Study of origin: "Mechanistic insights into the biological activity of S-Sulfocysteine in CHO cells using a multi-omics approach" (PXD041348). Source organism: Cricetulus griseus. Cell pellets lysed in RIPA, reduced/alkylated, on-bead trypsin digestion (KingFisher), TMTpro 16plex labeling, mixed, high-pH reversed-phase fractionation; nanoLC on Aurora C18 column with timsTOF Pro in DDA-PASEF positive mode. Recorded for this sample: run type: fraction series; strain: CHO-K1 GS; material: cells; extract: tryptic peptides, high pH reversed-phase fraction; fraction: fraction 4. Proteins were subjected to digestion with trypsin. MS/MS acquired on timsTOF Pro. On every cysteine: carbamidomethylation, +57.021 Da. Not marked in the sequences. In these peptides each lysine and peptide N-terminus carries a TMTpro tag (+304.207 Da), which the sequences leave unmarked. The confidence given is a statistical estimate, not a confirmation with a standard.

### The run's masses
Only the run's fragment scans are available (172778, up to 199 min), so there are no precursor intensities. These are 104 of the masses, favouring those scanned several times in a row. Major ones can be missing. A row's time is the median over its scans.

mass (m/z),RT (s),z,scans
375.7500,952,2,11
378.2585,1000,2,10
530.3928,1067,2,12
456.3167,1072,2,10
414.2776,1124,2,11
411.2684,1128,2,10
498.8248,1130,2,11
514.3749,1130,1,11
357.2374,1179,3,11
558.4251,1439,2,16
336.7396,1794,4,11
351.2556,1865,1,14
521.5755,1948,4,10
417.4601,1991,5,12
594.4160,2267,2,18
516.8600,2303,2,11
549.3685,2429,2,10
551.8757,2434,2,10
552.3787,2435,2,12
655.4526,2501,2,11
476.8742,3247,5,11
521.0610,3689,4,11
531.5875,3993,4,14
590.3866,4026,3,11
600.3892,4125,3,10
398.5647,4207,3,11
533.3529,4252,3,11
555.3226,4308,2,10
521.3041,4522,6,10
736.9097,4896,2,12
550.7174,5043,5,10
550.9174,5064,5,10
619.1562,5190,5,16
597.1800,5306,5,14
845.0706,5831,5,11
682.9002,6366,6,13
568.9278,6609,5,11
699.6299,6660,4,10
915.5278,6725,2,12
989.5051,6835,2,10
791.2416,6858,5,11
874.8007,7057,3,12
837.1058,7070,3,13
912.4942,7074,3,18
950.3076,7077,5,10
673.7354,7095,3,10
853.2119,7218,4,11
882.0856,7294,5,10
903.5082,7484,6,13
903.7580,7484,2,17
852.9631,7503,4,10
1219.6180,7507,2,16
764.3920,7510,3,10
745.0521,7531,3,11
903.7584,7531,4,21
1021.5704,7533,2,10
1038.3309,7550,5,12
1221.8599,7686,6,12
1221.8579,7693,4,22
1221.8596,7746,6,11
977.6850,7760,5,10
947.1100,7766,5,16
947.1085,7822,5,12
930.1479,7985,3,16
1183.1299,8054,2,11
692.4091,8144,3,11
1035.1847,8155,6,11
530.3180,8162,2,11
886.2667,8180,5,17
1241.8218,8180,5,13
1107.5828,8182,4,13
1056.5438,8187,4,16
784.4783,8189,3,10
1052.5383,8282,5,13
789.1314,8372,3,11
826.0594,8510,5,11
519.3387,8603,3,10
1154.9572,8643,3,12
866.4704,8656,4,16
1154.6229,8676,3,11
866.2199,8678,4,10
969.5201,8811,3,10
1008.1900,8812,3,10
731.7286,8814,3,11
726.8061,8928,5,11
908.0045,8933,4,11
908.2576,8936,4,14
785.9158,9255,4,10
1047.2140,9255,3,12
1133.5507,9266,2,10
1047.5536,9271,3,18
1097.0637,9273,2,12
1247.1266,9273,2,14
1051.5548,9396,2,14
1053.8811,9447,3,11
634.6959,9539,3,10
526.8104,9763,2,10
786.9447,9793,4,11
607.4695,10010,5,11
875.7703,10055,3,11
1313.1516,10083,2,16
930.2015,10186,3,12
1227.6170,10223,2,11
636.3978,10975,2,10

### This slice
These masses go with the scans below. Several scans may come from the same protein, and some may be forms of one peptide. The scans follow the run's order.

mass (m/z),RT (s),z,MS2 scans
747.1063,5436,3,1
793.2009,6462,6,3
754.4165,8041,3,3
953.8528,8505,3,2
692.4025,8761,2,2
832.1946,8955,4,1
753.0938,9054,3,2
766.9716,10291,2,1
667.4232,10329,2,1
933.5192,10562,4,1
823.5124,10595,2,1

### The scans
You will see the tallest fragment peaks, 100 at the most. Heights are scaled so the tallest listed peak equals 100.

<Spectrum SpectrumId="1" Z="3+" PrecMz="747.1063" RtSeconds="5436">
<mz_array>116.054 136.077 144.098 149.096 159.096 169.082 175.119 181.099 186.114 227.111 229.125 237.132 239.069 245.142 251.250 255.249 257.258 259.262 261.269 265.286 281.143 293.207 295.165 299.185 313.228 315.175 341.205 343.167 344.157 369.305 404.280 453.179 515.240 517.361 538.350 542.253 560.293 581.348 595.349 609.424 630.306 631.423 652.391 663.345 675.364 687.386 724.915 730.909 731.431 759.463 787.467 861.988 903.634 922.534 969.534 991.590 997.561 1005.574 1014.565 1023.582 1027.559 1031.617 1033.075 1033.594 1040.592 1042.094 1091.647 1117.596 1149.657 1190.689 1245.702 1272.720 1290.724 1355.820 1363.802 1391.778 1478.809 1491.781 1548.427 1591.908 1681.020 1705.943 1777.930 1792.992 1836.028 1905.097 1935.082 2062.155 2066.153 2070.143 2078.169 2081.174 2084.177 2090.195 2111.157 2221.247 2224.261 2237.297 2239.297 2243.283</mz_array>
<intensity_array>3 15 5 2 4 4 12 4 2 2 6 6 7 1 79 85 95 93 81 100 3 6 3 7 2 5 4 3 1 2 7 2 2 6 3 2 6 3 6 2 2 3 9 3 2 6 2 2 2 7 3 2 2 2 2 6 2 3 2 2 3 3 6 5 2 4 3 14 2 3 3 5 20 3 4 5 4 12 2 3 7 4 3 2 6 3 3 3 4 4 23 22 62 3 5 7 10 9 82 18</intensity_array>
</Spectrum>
Annotated peaks: 136.077 imm. Y, 175.119 y1, 343.167 y3-H2O, 344.157 y3-NH3, 404.280 b1, 517.361 b2, 542.253 y5-NH3, 759.463 b4, 861.988 y12 2+, 922.534 b5, 991.590 y6, 1149.657 b7, 1591.908 y11-NH3, 1681.020 b9, 1705.943 y12-NH3, 1836.028 y13, 2239.297 prec
Best match: VINQYQVVKPTADR
Estimated confidence: 90%
From: Kelch-like protein 36 (H671_3g8749, A0A061IES5)

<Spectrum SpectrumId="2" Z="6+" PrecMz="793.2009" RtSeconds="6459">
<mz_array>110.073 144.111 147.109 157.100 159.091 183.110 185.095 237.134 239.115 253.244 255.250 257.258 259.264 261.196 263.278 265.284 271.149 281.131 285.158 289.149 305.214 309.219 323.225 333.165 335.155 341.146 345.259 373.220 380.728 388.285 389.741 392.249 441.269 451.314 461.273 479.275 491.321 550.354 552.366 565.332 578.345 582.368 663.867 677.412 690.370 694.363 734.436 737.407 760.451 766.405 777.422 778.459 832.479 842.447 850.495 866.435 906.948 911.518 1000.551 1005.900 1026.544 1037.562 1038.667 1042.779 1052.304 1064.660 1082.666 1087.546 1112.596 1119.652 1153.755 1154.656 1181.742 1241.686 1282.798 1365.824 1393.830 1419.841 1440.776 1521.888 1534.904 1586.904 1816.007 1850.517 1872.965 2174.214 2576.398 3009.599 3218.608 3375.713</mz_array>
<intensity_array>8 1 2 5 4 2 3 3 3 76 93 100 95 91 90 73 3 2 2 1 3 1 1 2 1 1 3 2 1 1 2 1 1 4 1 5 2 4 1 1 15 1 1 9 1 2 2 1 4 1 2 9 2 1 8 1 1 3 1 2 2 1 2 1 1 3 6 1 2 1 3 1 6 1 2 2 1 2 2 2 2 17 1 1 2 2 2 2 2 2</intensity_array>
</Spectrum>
Annotated peaks: no ion series assigned
Best match: not identified

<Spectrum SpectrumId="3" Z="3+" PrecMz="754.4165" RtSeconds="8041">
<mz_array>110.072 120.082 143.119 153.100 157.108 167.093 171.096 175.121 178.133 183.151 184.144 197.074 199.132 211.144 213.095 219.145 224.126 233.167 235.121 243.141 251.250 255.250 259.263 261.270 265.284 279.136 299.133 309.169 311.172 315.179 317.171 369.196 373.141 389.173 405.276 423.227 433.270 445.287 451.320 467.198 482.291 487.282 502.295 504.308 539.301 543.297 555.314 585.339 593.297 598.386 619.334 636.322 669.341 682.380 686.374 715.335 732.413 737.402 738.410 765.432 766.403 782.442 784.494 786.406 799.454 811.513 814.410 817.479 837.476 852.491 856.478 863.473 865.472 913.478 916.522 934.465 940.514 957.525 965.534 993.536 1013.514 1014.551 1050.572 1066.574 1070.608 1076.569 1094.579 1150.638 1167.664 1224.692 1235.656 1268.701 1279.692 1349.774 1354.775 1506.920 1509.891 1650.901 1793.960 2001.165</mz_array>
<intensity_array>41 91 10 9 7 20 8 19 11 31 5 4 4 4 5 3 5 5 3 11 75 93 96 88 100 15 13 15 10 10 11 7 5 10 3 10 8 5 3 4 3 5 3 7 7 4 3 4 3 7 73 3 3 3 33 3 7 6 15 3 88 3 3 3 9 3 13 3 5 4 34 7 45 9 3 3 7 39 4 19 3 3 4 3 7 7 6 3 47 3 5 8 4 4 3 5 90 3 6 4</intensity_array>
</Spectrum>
Annotated peaks: 110.072 imm. H, 120.082 imm. F, 157.108 y1-H2O, 175.121 y1, 405.276 a1, 433.270 b1, 482.291 y4, 487.282 b2-NH3, 504.308 b2, 539.301 y5, 619.334 b3, 669.341 y6-NH3, 686.374 y6, 738.410 a4, 766.403 b4, 782.442 y7-NH3, 799.454 y7, 837.476 a5, 856.478 y8, 865.472 b5, 940.514 y9-NH3, 957.525 y9, 965.534 a6, 993.536 b6, 1070.608 y10, 1076.569 b7-H2O, 1094.579 b7, 1150.638 y11-NH3, 1167.664 y11, 1268.701 y12
Best match: QADFVQTPITGIFGGHIR
Estimated confidence: 99%
From: Kelch-like protein 36 (H671_3g8749, A0A061IES5)

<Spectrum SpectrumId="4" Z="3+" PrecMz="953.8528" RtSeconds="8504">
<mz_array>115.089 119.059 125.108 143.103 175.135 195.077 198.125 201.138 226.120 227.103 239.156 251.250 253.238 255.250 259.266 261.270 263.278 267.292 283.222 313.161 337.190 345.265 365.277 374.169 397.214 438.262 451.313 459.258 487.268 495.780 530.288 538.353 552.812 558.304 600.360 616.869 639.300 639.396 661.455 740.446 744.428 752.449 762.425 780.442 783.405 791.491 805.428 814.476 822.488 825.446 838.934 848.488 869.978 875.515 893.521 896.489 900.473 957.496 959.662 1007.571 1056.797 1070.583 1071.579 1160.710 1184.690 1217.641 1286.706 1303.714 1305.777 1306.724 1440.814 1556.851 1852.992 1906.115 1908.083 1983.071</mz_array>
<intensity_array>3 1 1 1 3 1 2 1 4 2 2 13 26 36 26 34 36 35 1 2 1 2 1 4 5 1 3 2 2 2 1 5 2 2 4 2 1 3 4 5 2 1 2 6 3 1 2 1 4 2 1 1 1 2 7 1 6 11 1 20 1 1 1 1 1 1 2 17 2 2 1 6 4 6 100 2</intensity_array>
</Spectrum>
Annotated peaks: 451.313 y1, 538.353 y2, 639.396 y3, 740.446 y4, 752.449 a5, 762.425 b5-H2O, 780.442 b5, 805.428 y12-H2O 2+, 875.515 b6-H2O, 893.521 b6, 900.473 y5, 957.496 y6, 1007.571 b7, 1070.583 y7, 1071.579 y7 iso1, 1286.706 b10-NH3, 1303.714 b10, 1556.851 y11, 1852.992 y14
Best match: SISSTLNPQAPEFILGCTTSK
Estimated confidence: 99%
From: Kelch-like protein 36 (H671_3g8749, A0A061IES5)

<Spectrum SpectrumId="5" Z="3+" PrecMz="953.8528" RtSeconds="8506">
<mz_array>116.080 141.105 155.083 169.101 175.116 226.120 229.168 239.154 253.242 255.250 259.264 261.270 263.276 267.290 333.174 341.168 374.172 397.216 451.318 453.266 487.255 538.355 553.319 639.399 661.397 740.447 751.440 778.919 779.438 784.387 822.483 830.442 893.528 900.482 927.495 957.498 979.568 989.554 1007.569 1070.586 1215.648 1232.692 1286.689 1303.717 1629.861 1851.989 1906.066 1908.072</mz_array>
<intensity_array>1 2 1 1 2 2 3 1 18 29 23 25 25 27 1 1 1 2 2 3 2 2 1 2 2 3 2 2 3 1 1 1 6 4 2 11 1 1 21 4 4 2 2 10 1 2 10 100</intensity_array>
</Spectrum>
Same precursor as scan 4 and at about the same time. Recurring here: scan 4's b10, y1, y2, y3, y4, y5, y6 and y7.
Annotated peaks: 374.172 internal PEF, 451.318 y1, 487.255 internal PEFI, 538.355 y2, 639.399 y3, 740.447 y4, 778.919 y11 2+, 893.528 b6, 900.482 y5, 957.498 y6, 979.568 a7, 989.554 b7-H2O, 1007.569 b7, 1070.586 y7, 1215.648 b9-NH3, 1232.692 b9, 1286.689 b10-NH3, 1303.717 b10
Best match: SISSTLNPQAPEFILGCTTSK
Estimated confidence: 99%
From: Kelch-like protein 36 (H671_3g8749, A0A061IES5)

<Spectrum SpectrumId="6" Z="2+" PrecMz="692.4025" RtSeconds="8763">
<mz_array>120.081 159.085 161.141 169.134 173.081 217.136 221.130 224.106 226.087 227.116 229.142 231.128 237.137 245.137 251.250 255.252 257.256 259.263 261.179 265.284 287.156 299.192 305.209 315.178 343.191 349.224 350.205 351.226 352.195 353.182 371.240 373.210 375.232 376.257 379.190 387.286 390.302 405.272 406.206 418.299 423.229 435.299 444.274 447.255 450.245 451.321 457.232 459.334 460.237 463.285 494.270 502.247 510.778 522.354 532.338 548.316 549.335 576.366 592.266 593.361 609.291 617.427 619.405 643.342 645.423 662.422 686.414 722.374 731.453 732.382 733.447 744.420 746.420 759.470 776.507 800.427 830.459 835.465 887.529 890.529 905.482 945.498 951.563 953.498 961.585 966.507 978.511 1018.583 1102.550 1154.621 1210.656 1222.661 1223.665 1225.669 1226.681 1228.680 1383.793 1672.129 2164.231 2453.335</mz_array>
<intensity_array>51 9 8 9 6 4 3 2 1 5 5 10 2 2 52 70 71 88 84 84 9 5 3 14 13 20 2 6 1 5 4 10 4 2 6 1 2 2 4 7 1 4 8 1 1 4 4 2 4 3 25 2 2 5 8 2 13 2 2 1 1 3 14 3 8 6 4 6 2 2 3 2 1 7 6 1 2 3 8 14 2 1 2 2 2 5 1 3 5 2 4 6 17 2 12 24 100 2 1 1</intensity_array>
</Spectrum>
Annotated peaks: 120.081 imm. F, 353.182 y6-NH3 2+, 390.302 a1, 406.206 y3-NH3, 418.299 b1, 423.229 y3, 494.270 y4, 549.335 b2, 592.266 y5-NH3, 609.291 y5, 662.422 b3, 722.374 y6, 835.465 y7, 890.529 b5, 961.585 b6, 966.507 y8, 1383.793 prec
Best match: LMLLDATFR
Estimated confidence: 90%
From: Neutral cholesterol ester hydrolase 1 (Nceh1, G3H6H1)

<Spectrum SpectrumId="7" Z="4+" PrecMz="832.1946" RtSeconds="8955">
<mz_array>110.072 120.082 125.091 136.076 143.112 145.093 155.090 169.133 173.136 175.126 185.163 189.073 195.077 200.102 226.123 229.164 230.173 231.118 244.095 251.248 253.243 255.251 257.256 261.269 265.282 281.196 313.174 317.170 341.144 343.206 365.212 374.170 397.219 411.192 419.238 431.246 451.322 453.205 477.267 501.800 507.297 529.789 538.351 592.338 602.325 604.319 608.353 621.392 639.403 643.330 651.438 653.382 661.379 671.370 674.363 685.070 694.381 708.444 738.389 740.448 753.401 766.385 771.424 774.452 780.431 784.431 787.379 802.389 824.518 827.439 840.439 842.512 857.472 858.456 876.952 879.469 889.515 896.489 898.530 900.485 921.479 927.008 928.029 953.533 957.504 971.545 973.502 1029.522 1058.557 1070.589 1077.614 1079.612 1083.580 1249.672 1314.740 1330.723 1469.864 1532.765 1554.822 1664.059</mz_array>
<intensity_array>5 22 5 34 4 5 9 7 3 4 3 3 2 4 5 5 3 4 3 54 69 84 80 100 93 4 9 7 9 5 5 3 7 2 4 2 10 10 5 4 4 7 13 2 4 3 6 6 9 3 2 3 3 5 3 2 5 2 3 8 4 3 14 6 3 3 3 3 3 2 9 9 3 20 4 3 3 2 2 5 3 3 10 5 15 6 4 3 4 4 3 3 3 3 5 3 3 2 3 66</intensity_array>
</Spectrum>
Compared with scan 4, this peptide measures about 466.21 Da heavier. The peaks in common include that scan's y1, y2, y3, y4, y5, y6 and y7.
Annotated peaks: 120.082 imm. F, 136.076 imm. Y, 451.322 y1, 538.351 y2, 592.338 y8 2+, 608.353 b3, 621.392 y3-H2O, 639.403 y3, 740.448 y4, 753.401 b4-H2O, 771.424 b4, 840.439 b5-H2O, 858.456 b5, 900.485 y5, 927.008 y14 2+, 953.533 b6-H2O, 957.504 y6, 971.545 b6, 1058.557 b7, 1070.589 y7, 1330.723 y9
Best match: TTTYSISSTLNPQAPEFILGCTTSK
Estimated confidence: 99%
From: Kelch-like protein 36 (H671_3g8749, A0A061IES5)

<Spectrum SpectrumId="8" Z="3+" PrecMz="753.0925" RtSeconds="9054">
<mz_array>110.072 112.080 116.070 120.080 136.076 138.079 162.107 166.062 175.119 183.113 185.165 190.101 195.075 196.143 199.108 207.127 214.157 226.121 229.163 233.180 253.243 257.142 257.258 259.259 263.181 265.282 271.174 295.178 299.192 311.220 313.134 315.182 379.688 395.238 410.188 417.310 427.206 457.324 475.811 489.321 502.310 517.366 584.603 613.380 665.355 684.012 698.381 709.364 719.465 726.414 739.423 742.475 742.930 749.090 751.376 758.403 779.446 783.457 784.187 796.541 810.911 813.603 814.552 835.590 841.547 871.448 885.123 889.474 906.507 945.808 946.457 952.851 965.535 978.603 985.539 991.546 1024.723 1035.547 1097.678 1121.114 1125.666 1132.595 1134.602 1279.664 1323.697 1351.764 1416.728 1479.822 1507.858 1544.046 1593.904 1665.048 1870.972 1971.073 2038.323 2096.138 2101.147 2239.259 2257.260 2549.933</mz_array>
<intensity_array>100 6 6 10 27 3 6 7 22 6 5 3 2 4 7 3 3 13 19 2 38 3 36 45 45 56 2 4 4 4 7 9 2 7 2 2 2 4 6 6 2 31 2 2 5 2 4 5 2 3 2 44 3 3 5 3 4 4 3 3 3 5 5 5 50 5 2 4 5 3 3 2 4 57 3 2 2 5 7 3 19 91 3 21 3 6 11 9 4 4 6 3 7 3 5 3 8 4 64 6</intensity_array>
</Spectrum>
Annotated peaks: 110.072 imm. H, 120.080 imm. F, 136.076 imm. Y, 175.119 y1, 271.174 y2-NH3, 517.366 b2, 665.355 y5, 742.475 b4, 758.403 y12 2+, 841.547 b5, 889.474 y7-NH3, 906.507 y7, 978.603 b6, 985.539 b14 2+, 1035.547 y8, 1097.678 a7, 1125.666 b7, 1132.595 y9, 1279.664 y10, 1351.764 b9, 1416.728 y11, 1479.822 b10, 1870.972 b13, 2257.260 prec
Best match: LVPQVHFPEQIYDVIR
Estimated confidence: 99%
From: Neutral cholesterol ester hydrolase 1 (Nceh1, G3H6H1)

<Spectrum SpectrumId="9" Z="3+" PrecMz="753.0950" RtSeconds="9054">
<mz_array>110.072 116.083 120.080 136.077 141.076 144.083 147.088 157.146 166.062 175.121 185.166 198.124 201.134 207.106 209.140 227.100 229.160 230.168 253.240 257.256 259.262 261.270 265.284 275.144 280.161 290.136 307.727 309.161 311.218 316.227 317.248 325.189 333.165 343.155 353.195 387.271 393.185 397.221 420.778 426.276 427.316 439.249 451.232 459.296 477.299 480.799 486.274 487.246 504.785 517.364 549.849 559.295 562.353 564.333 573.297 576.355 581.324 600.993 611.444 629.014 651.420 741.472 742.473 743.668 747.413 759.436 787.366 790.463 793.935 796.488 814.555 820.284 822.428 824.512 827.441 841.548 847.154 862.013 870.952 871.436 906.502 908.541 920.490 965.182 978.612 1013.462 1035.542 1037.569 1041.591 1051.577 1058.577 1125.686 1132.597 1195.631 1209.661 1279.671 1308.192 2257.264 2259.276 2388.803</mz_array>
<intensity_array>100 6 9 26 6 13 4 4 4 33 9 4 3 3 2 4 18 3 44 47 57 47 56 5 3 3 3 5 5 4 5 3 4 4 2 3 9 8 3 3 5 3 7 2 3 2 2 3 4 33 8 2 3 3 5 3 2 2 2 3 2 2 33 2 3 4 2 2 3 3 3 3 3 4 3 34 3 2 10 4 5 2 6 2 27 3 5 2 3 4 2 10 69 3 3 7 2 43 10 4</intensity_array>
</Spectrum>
Same precursor as scan 8 and at about the same time. The peaks in common include scan 8's b5, b6, b7, y1, y7, y8, y9 and y10.
Annotated peaks: 110.072 imm. H, 120.080 imm. F, 136.077 imm. Y, 175.121 y1, 227.100 internal PE, 325.189 internal VPQ, 387.271 y3, 480.799 b6-H2O 2+, 517.364 b2, 742.473 b4, 747.413 prec-NH3 3+, 822.428 y13 2+, 824.512 b5-NH3, 841.548 b5, 870.952 y14 2+, 906.502 y7, 920.490 y15 2+, 978.612 b6, 1035.542 y8, 1125.686 b7, 1132.597 y9, 1279.671 y10, 2257.264 prec
Best match: LVPQVHFPEQIYDVIR
Estimated confidence: 99%
From: Neutral cholesterol ester hydrolase 1 (Nceh1, G3H6H1)

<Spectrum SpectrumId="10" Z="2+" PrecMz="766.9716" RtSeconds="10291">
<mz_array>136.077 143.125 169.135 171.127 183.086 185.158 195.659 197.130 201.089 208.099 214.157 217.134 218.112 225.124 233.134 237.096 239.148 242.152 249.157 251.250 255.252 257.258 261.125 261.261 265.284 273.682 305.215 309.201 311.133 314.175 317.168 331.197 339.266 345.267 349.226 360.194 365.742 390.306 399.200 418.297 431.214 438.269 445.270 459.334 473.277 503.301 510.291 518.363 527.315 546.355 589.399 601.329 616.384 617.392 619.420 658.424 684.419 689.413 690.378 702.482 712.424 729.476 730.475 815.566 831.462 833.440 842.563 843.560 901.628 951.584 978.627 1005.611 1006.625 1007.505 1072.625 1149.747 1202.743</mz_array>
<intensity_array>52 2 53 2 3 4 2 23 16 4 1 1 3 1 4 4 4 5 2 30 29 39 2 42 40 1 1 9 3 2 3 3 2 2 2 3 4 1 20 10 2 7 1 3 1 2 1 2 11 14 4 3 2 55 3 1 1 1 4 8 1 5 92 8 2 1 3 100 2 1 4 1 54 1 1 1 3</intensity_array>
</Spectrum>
Annotated peaks: 136.077 imm. Y, 201.089 y2-NH3, 218.112 y2, 261.125 internal YP, 305.215 cleaved tag, 331.197 y3, 390.306 a1, 418.297 b1, 438.269 internal PVLQ, 473.277 internal IYPV, 510.291 y5-NH3, 518.363 a2, 527.315 y5, 546.355 b2, 589.399 a3, 617.392 b3, 690.378 y6, 702.482 a4, 730.475 b4, 815.566 a5, 843.560 b5, 978.627 a6, 1006.625 b6, 1202.743 b8
Best match: LQALIYPVLQA
Estimated confidence: 99%
From: Neutral cholesterol ester hydrolase 1 (Nceh1, G3H6H1)

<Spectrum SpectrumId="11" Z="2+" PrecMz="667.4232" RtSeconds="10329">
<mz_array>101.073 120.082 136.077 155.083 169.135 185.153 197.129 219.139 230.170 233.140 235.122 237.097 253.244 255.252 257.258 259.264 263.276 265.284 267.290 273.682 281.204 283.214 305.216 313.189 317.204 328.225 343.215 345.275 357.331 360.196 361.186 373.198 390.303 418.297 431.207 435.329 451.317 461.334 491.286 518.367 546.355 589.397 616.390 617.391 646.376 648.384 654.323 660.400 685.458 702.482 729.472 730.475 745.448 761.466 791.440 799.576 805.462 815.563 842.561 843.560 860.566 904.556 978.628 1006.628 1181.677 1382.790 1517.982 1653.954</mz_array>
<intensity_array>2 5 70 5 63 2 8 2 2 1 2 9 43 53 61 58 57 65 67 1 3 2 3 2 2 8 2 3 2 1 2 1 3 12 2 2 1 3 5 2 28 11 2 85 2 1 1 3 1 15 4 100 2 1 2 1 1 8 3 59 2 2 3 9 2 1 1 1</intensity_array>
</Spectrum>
Against scan 10, the neutral mass is about 199.10 Da lighter. Shared peaks include scan 10's b1, b2, b3, b4, b5 and b6. Moved by the same mass: scan 10's y5 to 328.225 (y3 here), y6 to 491.286 (y4 here).
Annotated peaks: 136.077 imm. Y, 305.216 cleaved tag, 328.225 y3, 390.303 a1, 418.297 b1, 491.286 y4, 518.367 a2, 546.355 b2, 589.397 a3, 617.391 b3, 702.482 a4, 730.475 b4, 815.563 a5, 843.560 b5, 978.628 a6, 1006.628 b6
Best match: LQALIYPVL
Estimated confidence: 99%
From: Neutral cholesterol ester hydrolase 1 (Nceh1, G3H6H1)

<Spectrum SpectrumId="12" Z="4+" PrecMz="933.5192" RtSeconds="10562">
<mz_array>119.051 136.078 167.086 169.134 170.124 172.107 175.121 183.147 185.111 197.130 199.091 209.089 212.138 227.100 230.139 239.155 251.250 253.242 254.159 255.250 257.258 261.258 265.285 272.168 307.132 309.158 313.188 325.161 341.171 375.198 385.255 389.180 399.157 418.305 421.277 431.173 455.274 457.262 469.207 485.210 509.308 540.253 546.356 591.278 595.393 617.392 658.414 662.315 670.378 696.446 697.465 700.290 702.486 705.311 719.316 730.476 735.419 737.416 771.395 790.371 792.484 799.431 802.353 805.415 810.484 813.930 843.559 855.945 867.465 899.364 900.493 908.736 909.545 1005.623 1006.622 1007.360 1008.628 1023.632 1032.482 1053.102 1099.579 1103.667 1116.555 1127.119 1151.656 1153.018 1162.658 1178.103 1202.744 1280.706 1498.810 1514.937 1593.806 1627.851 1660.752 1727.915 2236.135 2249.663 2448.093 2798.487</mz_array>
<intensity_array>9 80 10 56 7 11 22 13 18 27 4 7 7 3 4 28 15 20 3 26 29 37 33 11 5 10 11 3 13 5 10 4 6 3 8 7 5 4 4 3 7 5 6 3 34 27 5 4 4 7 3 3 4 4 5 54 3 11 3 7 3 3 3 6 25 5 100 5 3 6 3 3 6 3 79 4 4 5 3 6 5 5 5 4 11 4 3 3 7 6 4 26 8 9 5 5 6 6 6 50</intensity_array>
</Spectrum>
Compared with scan 10, the neutral mass is about 2198.12 Da heavier. Shared peaks include that scan's b1, b2, b3, b4, b5, b6 and b8.
Annotated peaks: 136.078 imm. Y, 169.134 internal PV-CO, 175.121 y1, 197.130 internal PV, 254.159 y2-H2O, 272.168 y2, 313.188 internal QAL, 385.255 y3, 418.305 b1, 421.277 internal PILP, 455.274 y8 2+, 509.308 internal PVLQA, 546.356 b2, 595.393 y5, 617.392 b3, 696.446 y6, 702.486 a4, 730.476 b4, 792.484 y7-H2O, 805.415 y14-NH3 2+, 810.484 y7, 813.930 y14 2+, 843.559 b5, 855.945 y15-NH3 2+, 909.545 y8, 1006.622 b6, 1103.667 b7, 1151.656 y10, 1202.744 b8, 1514.937 b11, 1727.915 y15
Best match: LQALIYPVLQALDFNTPSYQQNVNTPILPR
Estimated confidence: 99%
From: Neutral cholesterol ester hydrolase 1 (Nceh1, G3H6H1)

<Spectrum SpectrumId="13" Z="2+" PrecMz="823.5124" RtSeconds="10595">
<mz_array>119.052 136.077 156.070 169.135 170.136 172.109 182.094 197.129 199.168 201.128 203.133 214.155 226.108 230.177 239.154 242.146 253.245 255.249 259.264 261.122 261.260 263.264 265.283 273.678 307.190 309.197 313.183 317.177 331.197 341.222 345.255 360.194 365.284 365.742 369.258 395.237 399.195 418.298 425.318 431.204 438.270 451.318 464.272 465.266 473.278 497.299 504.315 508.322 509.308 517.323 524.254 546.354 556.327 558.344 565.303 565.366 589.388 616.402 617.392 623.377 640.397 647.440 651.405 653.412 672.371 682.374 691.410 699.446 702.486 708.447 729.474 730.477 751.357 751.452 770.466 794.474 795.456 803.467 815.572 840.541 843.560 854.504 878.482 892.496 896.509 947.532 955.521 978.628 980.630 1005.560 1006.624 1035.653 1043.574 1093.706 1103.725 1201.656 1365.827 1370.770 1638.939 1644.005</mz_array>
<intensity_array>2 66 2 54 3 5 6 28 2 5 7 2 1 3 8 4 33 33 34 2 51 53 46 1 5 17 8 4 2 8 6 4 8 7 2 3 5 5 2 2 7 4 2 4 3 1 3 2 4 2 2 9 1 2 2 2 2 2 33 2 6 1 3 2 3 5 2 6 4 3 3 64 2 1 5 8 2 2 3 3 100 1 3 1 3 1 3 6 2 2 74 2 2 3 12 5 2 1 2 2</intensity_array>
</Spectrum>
Compared with scan 10, this peptide measures about 113.08 Da heavier. Recurring here: that scan's b1, b2, b3, b4, b5 and b6. Moved by the same mass: that scan's y2 to 331.197 (y3 here), y5 to 640.397 (y6 here), y6 to 803.467 (y7 here).
Annotated peaks: 136.077 imm. Y, 331.197 y3, 360.194 internal YPV, 418.298 b1, 438.270 internal PVLQ, 473.278 internal IYPV, 509.308 internal PVLQA, 546.354 b2, 617.392 b3, 623.377 y6-NH3, 640.397 y6, 702.486 a4, 730.477 b4, 803.467 y7, 843.560 b5, 978.628 a6, 1006.624 b6
Best match: LQALIYPVLQAL
Estimated confidence: 99%
From: Neutral cholesterol ester hydrolase 1 (Nceh1, G3H6H1)

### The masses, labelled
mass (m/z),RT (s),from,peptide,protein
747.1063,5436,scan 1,VINQYQVVKPTADR,Kelch-like protein 36 (A0A061IES5)
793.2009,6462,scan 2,unknown,-
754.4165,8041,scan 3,QADFVQTPITGIFGGHIR,Kelch-like protein 36 (A0A061IES5)
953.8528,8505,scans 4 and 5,SISSTLNPQAPEFILGCTTSK,Kelch-like protein 36 (A0A061IES5)
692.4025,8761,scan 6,LMLLDATFR,Nceh1
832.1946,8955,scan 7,TTTYSISSTLNPQAPEFILGCTTSK,Kelch-like protein 36 (A0A061IES5)
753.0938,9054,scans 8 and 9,LVPQVHFPEQIYDVIR,Nceh1
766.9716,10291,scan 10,LQALIYPVLQA,Nceh1
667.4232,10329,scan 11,LQALIYPVL,Nceh1
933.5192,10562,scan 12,LQALIYPVLQALDFNTPSYQQNVNTPILPR,Nceh1
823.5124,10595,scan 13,LQALIYPVLQAL,Nceh1

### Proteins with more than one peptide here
- Scans 1, 3, 4, 5 and 7: 4 peptides of Kelch-like protein 36 (H671_3g8749, A0A061IES5). These scans cover residues 741-765, 1257-1274 and 1435-1448 of its 1461 residues.
- Scans 6, 8, 9, 10, 11, 12 and 13: 6 peptides of Neutral cholesterol ester hydrolase 1 (Nceh1, G3H6H1). These scans cover residues 33-41, 149-164 and 216-245 of its 408 residues.